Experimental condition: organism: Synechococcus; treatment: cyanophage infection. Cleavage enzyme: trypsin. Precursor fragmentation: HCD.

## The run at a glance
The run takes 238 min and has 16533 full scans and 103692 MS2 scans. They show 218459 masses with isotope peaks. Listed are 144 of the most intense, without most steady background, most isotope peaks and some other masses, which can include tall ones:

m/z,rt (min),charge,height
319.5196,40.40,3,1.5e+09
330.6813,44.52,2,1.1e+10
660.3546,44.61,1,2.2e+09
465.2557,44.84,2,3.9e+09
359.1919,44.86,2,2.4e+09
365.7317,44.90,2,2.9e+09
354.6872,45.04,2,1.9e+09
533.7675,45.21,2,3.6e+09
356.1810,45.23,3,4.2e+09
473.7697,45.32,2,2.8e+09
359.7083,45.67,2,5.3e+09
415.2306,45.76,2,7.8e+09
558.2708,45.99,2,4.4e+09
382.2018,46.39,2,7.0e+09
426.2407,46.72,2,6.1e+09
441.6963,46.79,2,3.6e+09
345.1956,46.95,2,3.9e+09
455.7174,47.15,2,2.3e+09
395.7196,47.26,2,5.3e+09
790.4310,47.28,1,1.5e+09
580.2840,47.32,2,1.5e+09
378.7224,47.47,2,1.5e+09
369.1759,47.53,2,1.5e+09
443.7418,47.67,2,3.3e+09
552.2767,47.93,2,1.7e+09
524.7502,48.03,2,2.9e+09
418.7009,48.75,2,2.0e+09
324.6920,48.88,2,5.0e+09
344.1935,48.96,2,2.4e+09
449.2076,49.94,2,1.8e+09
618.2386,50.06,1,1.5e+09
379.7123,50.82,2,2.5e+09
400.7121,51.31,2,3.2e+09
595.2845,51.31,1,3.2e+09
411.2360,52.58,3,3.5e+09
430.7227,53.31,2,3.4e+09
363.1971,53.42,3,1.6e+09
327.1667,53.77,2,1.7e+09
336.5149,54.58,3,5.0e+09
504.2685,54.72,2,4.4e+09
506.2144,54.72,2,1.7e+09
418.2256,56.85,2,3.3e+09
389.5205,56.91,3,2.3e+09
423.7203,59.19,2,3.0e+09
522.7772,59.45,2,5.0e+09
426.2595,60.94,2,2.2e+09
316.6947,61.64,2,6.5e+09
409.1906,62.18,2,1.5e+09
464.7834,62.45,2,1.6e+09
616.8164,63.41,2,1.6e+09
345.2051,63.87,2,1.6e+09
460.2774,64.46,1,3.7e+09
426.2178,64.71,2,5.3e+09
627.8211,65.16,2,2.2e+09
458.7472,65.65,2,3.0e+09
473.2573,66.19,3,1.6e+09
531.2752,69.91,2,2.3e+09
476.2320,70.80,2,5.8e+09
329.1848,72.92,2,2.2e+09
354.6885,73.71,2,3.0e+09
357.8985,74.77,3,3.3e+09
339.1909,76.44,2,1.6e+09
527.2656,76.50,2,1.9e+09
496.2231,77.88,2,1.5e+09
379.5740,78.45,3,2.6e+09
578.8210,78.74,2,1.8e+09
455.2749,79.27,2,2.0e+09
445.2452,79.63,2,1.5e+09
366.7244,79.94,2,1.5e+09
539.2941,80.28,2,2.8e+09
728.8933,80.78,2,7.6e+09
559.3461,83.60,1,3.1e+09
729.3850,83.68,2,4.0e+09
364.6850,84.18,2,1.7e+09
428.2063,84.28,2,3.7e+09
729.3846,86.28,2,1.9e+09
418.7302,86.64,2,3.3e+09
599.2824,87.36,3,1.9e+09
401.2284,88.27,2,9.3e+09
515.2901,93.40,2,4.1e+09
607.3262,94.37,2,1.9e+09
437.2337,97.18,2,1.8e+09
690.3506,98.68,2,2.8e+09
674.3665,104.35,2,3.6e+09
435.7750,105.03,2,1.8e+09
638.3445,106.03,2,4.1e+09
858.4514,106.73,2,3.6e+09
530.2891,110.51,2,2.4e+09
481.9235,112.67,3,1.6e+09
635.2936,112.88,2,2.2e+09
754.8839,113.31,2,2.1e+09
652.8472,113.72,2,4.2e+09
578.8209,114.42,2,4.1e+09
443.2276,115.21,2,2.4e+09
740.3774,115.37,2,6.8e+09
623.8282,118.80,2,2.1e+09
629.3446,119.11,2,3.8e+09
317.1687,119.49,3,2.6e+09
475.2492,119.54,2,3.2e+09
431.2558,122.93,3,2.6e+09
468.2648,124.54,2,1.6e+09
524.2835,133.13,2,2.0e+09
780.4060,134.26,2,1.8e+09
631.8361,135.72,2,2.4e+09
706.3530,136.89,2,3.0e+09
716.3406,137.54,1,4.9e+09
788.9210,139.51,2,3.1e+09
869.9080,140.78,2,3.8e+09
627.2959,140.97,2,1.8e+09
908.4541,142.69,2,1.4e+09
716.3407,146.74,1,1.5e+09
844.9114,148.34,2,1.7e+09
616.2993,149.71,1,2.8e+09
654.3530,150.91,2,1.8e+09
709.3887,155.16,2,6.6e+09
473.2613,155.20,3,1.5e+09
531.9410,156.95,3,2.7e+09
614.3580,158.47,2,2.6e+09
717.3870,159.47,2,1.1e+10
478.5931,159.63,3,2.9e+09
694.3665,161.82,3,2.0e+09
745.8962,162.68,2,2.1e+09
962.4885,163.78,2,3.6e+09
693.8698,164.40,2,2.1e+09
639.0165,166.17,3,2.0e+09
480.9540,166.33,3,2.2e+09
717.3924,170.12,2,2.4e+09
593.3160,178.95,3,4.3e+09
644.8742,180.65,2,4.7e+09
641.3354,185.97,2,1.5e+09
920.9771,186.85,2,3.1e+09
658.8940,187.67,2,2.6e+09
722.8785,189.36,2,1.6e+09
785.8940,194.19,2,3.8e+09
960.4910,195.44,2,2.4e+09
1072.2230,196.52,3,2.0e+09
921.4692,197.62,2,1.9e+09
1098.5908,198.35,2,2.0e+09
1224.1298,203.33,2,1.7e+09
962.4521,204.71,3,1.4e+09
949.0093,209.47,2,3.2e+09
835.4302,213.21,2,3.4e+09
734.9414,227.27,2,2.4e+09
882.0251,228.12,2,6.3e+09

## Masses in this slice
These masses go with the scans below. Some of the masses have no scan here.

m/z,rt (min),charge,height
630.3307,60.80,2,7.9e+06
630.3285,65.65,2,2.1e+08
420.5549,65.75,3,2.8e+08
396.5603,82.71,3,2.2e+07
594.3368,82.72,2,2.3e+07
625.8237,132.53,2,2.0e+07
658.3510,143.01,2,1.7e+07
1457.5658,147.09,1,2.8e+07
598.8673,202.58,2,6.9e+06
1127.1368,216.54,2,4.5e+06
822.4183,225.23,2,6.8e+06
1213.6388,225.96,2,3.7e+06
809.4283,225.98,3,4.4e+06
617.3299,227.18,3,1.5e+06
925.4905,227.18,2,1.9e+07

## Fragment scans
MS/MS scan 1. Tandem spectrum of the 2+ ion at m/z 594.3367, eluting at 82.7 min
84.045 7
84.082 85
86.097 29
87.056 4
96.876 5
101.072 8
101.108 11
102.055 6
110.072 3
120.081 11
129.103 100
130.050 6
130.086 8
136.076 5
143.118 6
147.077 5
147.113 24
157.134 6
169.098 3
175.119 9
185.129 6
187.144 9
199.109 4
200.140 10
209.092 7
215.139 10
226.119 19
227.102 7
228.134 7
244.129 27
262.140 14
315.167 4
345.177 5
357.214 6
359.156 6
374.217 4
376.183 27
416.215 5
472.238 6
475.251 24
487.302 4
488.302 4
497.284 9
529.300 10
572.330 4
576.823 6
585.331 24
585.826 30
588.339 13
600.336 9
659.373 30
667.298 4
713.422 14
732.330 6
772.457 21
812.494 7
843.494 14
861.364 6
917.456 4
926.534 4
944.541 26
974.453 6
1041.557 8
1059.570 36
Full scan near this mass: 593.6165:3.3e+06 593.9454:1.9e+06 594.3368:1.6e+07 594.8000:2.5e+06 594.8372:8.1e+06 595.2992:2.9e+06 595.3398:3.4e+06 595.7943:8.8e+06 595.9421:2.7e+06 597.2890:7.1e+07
Proposed sequence: KDTALAIVNDK (confidence 0.99)
Peak annotations: 147.113 -> y1, 262.140 -> y2, 376.183 -> y3, 475.251 -> y4, 588.339 -> y5, 659.373 -> y6, 772.457 -> y7, 843.494 -> y8, 944.541 -> y9, 1059.570 -> y10, 244.129 -> b2, 345.177 -> b3, 416.215 -> b4, 529.300 -> b5, 600.336 -> b6, 713.422 -> b7, 357.214 -> b7 2+, 812.494 -> b8, 926.534 -> b9, 1041.557 -> b10, 129.103 -> y1-H2O, 130.086 -> y1-NH3, 359.156 -> y3-NH3, 226.119 -> b2-H2O, 227.102 -> b2-NH3, 101.108 -> a1, 585.331 -> prec-H2O 2+, 585.826 -> prec-NH3 2+, 157.134 -> int(AL-CO), 185.129 -> int(AL), 84.082 -> immonium K-NH3, 86.097 -> immonium L/I, 87.056 -> immonium N

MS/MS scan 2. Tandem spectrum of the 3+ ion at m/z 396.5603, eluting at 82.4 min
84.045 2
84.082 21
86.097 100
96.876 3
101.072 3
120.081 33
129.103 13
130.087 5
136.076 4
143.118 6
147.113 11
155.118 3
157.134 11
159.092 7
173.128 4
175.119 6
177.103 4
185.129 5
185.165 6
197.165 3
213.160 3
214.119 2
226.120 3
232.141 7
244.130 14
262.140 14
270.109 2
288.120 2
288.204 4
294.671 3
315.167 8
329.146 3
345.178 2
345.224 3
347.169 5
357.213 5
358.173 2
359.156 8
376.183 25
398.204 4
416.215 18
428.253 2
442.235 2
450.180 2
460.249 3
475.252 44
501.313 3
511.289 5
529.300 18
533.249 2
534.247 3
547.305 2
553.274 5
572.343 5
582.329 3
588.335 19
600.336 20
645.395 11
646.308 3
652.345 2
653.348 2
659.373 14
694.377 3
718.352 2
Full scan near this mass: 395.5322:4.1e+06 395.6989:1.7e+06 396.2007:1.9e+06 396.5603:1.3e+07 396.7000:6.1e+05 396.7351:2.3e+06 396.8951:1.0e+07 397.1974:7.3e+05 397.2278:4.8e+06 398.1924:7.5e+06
The same neutral mass as scan 1, at another charge and at about the same time. Recurring here: scan 1's b6, b7 2+, y1, y2, y3, y4, y5 and y6.
Proposed sequence: KDTALAIVNDK (confidence 0.99)
Peak annotations: 147.113 -> y1, 262.140 -> y2, 376.183 -> y3, 475.252 -> y4, 588.335 -> y5, 294.671 -> y5 2+, 659.373 -> y6, 244.130 -> b2, 345.178 -> b3, 416.215 -> b4, 529.300 -> b5, 600.336 -> b6, 357.213 -> b7 2+, 129.103 -> y1-H2O, 130.087 -> y1-NH3, 358.173 -> y3-H2O, 359.156 -> y3-NH3, 226.120 -> b2-H2O, 398.204 -> b4-H2O, 511.289 -> b5-H2O, 582.329 -> b6-H2O, 572.343 -> a6, 157.134 -> int(AL-CO), 185.129 -> int(AL), 185.165 -> int(IV-CO), 213.160 -> int(IV), 214.119 -> int(VN), 270.109 -> int(DTA-H2O), 288.120 -> int(DTA), 329.146 -> int(VND), 84.082 -> immonium K-NH3, 86.097 -> immonium L/I

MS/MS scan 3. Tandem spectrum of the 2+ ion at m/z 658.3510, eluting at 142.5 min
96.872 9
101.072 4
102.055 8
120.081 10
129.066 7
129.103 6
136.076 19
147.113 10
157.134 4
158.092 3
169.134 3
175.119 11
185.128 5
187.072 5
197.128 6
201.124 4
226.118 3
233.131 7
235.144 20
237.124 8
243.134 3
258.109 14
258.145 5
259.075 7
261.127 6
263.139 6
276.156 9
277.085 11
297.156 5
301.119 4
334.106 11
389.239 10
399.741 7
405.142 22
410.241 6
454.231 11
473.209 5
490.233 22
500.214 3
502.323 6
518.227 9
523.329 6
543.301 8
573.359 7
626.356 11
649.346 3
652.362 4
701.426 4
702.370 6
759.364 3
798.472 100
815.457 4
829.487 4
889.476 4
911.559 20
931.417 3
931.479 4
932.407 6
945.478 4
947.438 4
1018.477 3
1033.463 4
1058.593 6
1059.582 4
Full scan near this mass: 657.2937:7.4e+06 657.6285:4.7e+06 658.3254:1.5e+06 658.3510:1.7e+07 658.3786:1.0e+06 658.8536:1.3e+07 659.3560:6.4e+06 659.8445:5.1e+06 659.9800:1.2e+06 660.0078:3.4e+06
Proposed sequence: AGEM[Oxidation]LPQALLEK (confidence 0.99)
Peak annotations: 147.113 -> y1, 276.156 -> y2, 389.239 -> y3, 502.323 -> y4, 573.359 -> y5, 701.426 -> y6, 798.472 -> y7, 399.741 -> y7 2+, 911.559 -> y8, 1058.593 -> y9, 129.066 -> b2, 258.109 -> b3, 405.142 -> b4, 518.227 -> b5, 129.103 -> y1-H2O, 258.145 -> y2-H2O, 454.231 -> b5-CH4SO, 500.214 -> b5-H2O, 101.072 -> a2, 490.233 -> a5, 626.356 -> prec-CH4SO 2+, 649.346 -> prec-H2O 2+, 157.134 -> int(AL-CO), 185.128 -> int(AL), 187.072 -> int(GE), 226.118 -> int(PQ), 233.131 -> int(M[Oxidation]L-CO), 243.134 -> int(LE), 259.075 -> int(EM[Oxidation]-H2O), 261.127 -> int(M[Oxidation]L), 277.085 -> int(EM[Oxidation]), 297.156 -> int(PQA), 334.106 -> int(GEM[Oxidation]), 410.241 -> int(LPQA), 652.362 -> int(PQALLE), 102.055 -> immonium E

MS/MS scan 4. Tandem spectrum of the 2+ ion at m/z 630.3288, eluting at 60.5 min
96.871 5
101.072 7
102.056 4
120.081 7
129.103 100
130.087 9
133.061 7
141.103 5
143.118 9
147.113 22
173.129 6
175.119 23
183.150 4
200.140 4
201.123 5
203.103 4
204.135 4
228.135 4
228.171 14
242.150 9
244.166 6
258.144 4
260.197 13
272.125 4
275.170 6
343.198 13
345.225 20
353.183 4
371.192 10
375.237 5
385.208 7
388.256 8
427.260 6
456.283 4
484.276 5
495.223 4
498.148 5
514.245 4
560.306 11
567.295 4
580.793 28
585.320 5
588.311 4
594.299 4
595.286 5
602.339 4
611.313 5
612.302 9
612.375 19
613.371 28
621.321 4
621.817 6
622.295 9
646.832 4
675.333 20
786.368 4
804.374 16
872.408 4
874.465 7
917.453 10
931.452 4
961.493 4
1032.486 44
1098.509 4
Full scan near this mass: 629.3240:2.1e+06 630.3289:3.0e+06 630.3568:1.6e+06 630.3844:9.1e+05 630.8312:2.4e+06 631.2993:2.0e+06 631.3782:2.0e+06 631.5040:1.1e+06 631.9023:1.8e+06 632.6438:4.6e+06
Proposed sequence: VKDLEDGDLQK (confidence 0.99)
Peak annotations: 147.113 -> y1, 275.170 -> y2, 388.256 -> y3, 560.306 -> y5, 675.333 -> y6, 804.374 -> y7, 917.453 -> y8, 1032.486 -> y9, 580.793 -> y10 2+, 228.171 -> b2, 343.198 -> b3, 456.283 -> b4, 585.320 -> b5, 872.408 -> b8, 129.103 -> y1-H2O, 130.087 -> y1-NH3, 258.144 -> y2-NH3, 786.368 -> y7-H2O, 621.321 -> prec-H2O 2+, 621.817 -> prec-NH3 2+, 101.072 -> immonium Q, 102.056 -> immonium E

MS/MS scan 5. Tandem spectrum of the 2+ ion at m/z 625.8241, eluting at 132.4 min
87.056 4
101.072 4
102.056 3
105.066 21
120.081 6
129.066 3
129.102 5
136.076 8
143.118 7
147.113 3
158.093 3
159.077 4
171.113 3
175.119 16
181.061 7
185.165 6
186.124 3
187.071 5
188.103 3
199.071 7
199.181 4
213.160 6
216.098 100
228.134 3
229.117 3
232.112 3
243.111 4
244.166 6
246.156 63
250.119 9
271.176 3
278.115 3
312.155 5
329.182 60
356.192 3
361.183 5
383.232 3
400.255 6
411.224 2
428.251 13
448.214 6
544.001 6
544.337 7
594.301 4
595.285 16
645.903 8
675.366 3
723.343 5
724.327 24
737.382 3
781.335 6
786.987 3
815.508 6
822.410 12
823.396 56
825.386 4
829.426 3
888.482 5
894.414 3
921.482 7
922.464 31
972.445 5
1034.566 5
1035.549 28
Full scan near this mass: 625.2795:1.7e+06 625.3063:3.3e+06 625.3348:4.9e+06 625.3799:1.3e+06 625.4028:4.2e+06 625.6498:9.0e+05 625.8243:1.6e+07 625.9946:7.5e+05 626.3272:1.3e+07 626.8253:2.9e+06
Proposed sequence: SQLVVEFSN[Deamidated]AR (confidence 0.99)
Peak annotations: 175.119 -> y1, 246.156 -> y2, 361.183 -> y3, 448.214 -> y4, 595.285 -> y5, 724.327 -> y6, 823.396 -> y7, 922.464 -> y8, 1035.549 -> y9, 216.098 -> b2, 329.182 -> b3, 428.251 -> b4, 158.093 -> y1-NH3, 199.071 -> b2-NH3, 312.155 -> b3-NH3, 411.224 -> b4-NH3, 188.103 -> a2, 400.255 -> a4, 159.077 -> int(N[Deamidated]A-CO), 185.165 -> int(LV-CO), 187.071 -> int(N[Deamidated]A), 213.160 -> int(LV), 229.117 -> int(VE), 101.072 -> immonium Q, 102.056 -> immonium E, 120.081 -> immonium F

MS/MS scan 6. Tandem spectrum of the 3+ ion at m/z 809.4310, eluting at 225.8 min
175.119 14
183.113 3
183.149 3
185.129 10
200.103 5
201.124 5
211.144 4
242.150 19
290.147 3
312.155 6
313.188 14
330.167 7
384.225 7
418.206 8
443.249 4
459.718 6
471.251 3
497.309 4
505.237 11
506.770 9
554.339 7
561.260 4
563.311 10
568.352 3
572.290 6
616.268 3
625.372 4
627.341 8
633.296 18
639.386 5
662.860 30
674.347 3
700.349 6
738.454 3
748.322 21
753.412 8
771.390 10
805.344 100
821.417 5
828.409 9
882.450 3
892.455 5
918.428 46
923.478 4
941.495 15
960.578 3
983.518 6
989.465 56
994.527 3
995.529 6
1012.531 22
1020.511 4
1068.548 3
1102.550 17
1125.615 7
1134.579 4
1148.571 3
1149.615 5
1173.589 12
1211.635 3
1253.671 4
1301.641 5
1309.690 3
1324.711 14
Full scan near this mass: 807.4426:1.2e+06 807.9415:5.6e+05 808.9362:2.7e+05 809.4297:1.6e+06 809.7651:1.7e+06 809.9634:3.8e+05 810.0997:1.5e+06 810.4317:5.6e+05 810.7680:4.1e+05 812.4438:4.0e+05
Proposed sequence: LSELEQAGIALQAIAIGDQSGADR (confidence 0.90)
Peak annotations: 175.119 -> y1, 290.147 -> y2, 418.206 -> y4, 505.237 -> y5, 633.296 -> y6, 748.322 -> y7, 805.344 -> y8, 918.428 -> y9, 459.718 -> y9 2+, 989.465 -> y10, 1102.550 -> y11, 1173.589 -> y12, 1301.641 -> y13, 201.124 -> b2, 330.167 -> b3, 443.249 -> b4, 572.290 -> b5, 700.349 -> b6, 771.390 -> b7, 828.409 -> b8, 941.495 -> b9, 1012.531 -> b10, 1125.615 -> b11, 1253.671 -> b12, 1324.711 -> b13, 616.268 -> y6-NH3, 1148.571 -> y23-NH3 2+, 183.113 -> b2-H2O, 312.155 -> b3-H2O, 923.478 -> b9-H2O, 994.527 -> b10-H2O, 185.129 -> int(IA), 200.103 -> int(QA), 242.150 -> int(LQ), 313.188 -> int(ALQ), 384.225 -> int(ALQA)

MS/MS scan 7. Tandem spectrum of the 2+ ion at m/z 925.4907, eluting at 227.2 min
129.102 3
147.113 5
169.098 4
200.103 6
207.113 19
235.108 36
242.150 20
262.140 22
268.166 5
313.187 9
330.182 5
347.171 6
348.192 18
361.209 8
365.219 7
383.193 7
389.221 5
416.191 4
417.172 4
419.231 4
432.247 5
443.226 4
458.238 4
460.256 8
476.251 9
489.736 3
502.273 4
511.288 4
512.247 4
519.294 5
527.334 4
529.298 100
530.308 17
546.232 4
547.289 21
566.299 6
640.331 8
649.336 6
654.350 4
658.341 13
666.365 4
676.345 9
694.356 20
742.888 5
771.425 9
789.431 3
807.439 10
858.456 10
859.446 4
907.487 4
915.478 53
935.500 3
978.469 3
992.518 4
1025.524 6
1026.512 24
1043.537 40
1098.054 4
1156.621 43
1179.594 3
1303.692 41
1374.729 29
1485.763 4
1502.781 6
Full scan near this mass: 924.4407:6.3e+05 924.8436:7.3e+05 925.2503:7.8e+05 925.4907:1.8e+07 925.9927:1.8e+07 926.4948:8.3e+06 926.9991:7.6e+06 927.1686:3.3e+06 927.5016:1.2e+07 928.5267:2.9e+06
Proposed sequence: SFLQAFIQGSLEPAVDK (confidence 0.99)
Peak annotations: 147.113 -> y1, 262.140 -> y2, 361.209 -> y3, 432.247 -> y4, 529.298 -> y5, 658.341 -> y6, 771.425 -> y7, 858.456 -> y8, 915.478 -> y9, 458.238 -> y9 2+, 1043.537 -> y10, 1156.621 -> y11, 1303.692 -> y12, 1374.729 -> y13, 1502.781 -> y14, 235.108 -> b2, 348.192 -> b3, 476.251 -> b4, 547.289 -> b5, 694.356 -> b6, 807.439 -> b7, 935.500 -> b8, 992.518 -> b9, 129.102 -> y1-H2O, 511.288 -> y5-H2O, 640.331 -> y6-H2O, 1025.524 -> y10-H2O, 1026.512 -> y10-NH3, 1485.763 -> y14-NH3, 742.888 -> y14-H2O 2+, 330.182 -> b3-H2O, 676.345 -> b6-H2O, 789.431 -> b7-H2O, 207.113 -> a2, 519.294 -> a5, 666.365 -> a6, 169.098 -> int(PA), 200.103 -> int(QA), 242.150 -> int(LQ), 268.166 -> int(PAV), 313.187 -> int(LQA), 347.171 -> int(QAF), 383.193 -> int(PAVD), 389.221 -> int(FLQ), 460.256 -> int(FLQA)

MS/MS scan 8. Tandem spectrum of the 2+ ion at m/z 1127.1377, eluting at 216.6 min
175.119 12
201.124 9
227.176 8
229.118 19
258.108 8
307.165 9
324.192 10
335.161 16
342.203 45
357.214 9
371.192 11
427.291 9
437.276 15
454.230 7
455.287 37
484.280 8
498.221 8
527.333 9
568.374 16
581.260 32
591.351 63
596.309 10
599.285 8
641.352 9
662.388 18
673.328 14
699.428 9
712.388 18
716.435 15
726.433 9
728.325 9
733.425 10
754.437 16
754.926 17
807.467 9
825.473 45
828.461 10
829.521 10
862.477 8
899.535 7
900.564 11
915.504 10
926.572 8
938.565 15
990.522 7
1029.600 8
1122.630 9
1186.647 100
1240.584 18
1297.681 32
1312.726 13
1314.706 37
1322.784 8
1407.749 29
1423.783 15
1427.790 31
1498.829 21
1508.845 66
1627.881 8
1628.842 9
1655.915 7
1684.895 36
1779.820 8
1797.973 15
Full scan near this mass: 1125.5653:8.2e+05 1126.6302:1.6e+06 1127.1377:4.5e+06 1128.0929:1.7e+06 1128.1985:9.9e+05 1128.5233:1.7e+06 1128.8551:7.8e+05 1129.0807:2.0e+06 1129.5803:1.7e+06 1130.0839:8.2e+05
Proposed sequence: EVLLLGEAIQPVQEAAPYLAK isolated at M+1 (confidence 0.99)
Peak annotations: 591.351 -> y5, 662.388 -> y6, 733.425 -> y7, 990.522 -> y9, 1186.647 -> y11, 1314.706 -> y12, 1427.790 -> y13, 1498.829 -> y14, 1627.881 -> y15, 1684.895 -> y16, 1797.973 -> y17, 229.118 -> b2, 342.203 -> b3, 455.287 -> b4, 568.374 -> b5, 754.437 -> b7, 825.473 -> b8, 938.565 -> b9, 1297.681 -> y12-NH3, 324.192 -> b3-H2O, 437.276 -> b4-H2O, 807.467 -> b8-H2O, 201.124 -> a2, 427.291 -> a4, 227.176 -> int(LL), 258.108 -> int(QE), 371.192 -> int(LGEA), 454.230 -> int(PVQE), 596.309 -> int(PVQEAA)

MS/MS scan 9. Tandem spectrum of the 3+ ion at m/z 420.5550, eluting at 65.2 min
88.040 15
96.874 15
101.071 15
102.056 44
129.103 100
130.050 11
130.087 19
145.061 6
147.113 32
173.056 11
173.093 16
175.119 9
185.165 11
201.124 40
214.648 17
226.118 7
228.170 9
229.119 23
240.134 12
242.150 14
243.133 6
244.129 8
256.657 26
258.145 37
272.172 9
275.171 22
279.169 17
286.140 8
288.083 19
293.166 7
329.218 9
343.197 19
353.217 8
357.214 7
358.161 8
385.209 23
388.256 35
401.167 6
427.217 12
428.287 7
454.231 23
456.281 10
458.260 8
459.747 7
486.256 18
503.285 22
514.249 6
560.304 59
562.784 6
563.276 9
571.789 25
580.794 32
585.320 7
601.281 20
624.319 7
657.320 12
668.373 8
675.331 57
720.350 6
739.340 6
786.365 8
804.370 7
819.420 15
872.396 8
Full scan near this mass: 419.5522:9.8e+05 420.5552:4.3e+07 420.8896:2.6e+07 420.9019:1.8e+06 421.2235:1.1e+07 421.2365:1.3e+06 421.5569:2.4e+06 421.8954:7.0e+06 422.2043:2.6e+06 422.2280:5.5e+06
Same neutral mass as scan 4, in a different charge state, but 5 min later. Shared peaks include that scan's b8, y1, y2, y3, y5, y6, y7 and y10 2+.
Proposed sequence: VKDLEDGDLQK (confidence 0.99)
Peak annotations: 147.113 -> y1, 275.171 -> y2, 388.256 -> y3, 503.285 -> y4, 560.304 -> y5, 675.331 -> y6, 804.370 -> y7, 580.794 -> y10 2+, 228.170 -> b2, 343.197 -> b3, 456.281 -> b4, 585.320 -> b5, 293.166 -> b5 2+, 872.396 -> b8, 129.103 -> y1-H2O, 130.087 -> y1-NH3, 258.145 -> y2-NH3, 486.256 -> y4-NH3, 657.320 -> y6-H2O, 786.365 -> y7-H2O, 571.789 -> y10-H2O 2+, 428.287 -> a4, 145.061 -> int(DG-CO), 173.056 -> int(DG), 201.124 -> int(DL-CO), 229.119 -> int(DL), 242.150 -> int(LQ), 243.133 -> int(LE), 244.129 -> int(KD), 286.140 -> int(GDL), 288.083 -> int(DGD), 357.214 -> int(KDL), 358.161 -> int(DLE), 401.167 -> int(DGDL), 88.040 -> immonium D, 101.071 -> immonium Q, 102.056 -> immonium E

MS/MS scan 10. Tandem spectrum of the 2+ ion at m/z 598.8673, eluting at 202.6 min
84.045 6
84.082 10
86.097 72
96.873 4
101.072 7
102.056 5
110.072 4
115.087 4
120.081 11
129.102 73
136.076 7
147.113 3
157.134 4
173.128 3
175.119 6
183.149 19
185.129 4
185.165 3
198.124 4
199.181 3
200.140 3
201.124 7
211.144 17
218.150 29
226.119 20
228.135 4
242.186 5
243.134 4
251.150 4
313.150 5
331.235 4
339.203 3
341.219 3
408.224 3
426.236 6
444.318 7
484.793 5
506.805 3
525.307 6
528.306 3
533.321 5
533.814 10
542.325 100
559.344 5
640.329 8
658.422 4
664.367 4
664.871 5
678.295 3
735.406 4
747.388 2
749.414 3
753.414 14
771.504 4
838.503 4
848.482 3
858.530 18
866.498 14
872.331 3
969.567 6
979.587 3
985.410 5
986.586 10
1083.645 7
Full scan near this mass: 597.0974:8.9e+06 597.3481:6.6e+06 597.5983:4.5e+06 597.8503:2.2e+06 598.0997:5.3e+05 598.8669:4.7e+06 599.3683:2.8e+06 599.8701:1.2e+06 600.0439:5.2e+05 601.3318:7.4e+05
Proposed sequence: IPQSLVDLLKA (confidence 0.99)
Peak annotations: 218.150 -> y2, 331.235 -> y3, 444.318 -> y4, 559.344 -> y5, 771.504 -> y7, 858.530 -> y8, 986.586 -> y9, 1083.645 -> y10, 542.325 -> y10 2+, 211.144 -> b2, 339.203 -> b3, 426.236 -> b4, 753.414 -> b7, 866.498 -> b8, 979.587 -> b9, 200.140 -> y2-H2O, 201.124 -> y2-NH3, 969.567 -> y9-NH3, 484.793 -> y9-H2O 2+, 533.321 -> y10-H2O 2+, 533.814 -> y10-NH3 2+, 408.224 -> b4-H2O, 735.406 -> b7-H2O, 848.482 -> b8-H2O, 183.149 -> a2, 838.503 -> a8, 198.124 -> int(PQ-CO), 226.119 -> int(PQ), 242.186 -> int(LK), 313.150 -> int(PQS), 525.307 -> int(PQSLV), 640.329 -> int(PQSLVD), 84.045 -> immonium Q-NH3, 84.082 -> immonium K-NH3, 86.097 -> immonium L/I, 101.072 -> immonium Q

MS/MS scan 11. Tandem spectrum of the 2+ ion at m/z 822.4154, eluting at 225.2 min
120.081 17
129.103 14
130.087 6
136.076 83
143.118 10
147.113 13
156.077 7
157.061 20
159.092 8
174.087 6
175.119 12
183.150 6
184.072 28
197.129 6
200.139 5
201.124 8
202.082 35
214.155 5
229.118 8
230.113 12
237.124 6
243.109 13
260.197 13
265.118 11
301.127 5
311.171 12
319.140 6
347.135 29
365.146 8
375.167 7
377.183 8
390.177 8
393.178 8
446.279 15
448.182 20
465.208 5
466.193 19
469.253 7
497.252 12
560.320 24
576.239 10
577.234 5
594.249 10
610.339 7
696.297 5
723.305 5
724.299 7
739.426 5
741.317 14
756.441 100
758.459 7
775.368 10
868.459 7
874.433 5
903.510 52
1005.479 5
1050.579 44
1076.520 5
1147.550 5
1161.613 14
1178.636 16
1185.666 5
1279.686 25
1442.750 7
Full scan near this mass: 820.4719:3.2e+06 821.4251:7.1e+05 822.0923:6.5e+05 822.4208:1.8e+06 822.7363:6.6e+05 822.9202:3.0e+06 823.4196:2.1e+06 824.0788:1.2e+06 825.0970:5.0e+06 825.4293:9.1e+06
Proposed sequence: [Carbamidomethyl]-GSYTQFFPVNWLK (confidence 0.65)
Peak annotations: 147.113 -> y1, 260.197 -> y2, 446.279 -> y3, 560.320 -> y4, 756.441 -> y6, 903.510 -> y7, 1050.579 -> y8, 1178.636 -> y9, 1279.686 -> y10, 1442.750 -> y11, 202.082 -> b2, 365.146 -> b3, 466.193 -> b4, 594.249 -> b5, 741.317 -> b6, 129.103 -> y1-H2O, 130.087 -> y1-NH3, 1161.613 -> y9-NH3, 184.072 -> b2-H2O, 347.135 -> b3-H2O, 448.182 -> b4-H2O, 576.239 -> b5-H2O, 723.305 -> b6-H2O, 724.299 -> b6-NH3, 174.087 -> a2, 197.129 -> int(PV), 230.113 -> int(TQ), 237.124 -> int(YT-CO), 265.118 -> int(YT), 311.171 -> int(PVN), 375.167 -> int(YTQ-H2O), 377.183 -> int(TQF), 393.178 -> int(YTQ), 497.252 -> int(PVNW), 610.339 -> int(PVNWL), 120.081 -> immonium F, 136.076 -> immonium Y, 159.092 -> immonium W

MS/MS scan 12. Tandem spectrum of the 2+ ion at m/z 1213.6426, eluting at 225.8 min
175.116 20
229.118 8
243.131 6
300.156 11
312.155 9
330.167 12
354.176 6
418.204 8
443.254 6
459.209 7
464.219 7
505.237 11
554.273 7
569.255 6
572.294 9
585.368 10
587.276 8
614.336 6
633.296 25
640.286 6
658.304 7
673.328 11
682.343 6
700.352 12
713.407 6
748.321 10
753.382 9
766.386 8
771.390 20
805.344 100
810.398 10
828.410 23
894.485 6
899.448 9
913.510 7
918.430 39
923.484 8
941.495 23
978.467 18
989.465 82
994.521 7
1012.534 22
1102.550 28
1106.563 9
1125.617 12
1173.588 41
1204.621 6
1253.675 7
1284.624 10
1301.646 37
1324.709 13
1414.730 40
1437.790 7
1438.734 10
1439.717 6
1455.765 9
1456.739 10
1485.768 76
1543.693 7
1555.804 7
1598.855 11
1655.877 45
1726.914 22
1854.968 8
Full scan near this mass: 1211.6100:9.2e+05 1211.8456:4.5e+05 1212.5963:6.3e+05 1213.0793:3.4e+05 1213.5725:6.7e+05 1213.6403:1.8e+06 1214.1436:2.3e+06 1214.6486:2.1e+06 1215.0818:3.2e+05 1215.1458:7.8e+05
Same neutral mass as scan 6, in a different charge state and at about the same time. Recurring here: scan 6's y6, y7, y8, y9, y10, y11, y12 and y13.
Proposed sequence: LSELEQAGIALQAIAIGDQSGADR (confidence 0.90)
Peak annotations: 175.116 -> y1, 418.204 -> y4, 505.237 -> y5, 633.296 -> y6, 748.321 -> y7, 805.344 -> y8, 918.430 -> y9, 989.465 -> y10, 1102.550 -> y11, 1173.588 -> y12, 1301.646 -> y13, 1414.730 -> y14, 1485.768 -> y15, 1598.855 -> y16, 1655.877 -> y17, 1726.914 -> y18, 1854.968 -> y19, 330.167 -> b3, 443.254 -> b4, 572.294 -> b5, 700.352 -> b6, 771.390 -> b7, 828.410 -> b8, 941.495 -> b9, 1012.534 -> b10, 1125.617 -> b11, 1253.675 -> b12, 1324.709 -> b13, 1437.790 -> b14, 1284.624 -> y13-NH3, 312.155 -> b3-H2O, 682.343 -> b6-H2O, 753.382 -> b7-H2O, 810.398 -> b8-H2O, 923.484 -> b9-H2O, 994.521 -> b10-H2O, 1204.621 -> prec-H2O 2+, 459.209 -> int(SELE)

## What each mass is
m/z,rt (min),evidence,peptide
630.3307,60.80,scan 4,VKDLEDGDLQK
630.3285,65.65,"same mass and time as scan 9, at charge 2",VKDLEDGDLQK
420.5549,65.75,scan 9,VKDLEDGDLQK
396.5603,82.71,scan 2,KDTALAIVNDK
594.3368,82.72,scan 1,KDTALAIVNDK
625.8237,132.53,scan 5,SQLVVEFSN[Deamidated]AR
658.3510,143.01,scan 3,AGEM[Oxidation]LPQALLEK
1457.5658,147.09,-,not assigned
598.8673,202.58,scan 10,IPQSLVDLLKA
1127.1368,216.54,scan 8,EVLLLGEAIQPVQEAAPYLAK isolated at M+1
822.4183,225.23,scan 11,[Carbamidomethyl]-GSYTQFFPVNWLK (uncertain)
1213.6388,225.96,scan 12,LSELEQAGIALQAIAIGDQSGADR
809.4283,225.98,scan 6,LSELEQAGIALQAIAIGDQSGADR
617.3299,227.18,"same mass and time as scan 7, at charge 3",SFLQAFIQGSLEPAVDK
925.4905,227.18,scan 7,SFLQAFIQGSLEPAVDK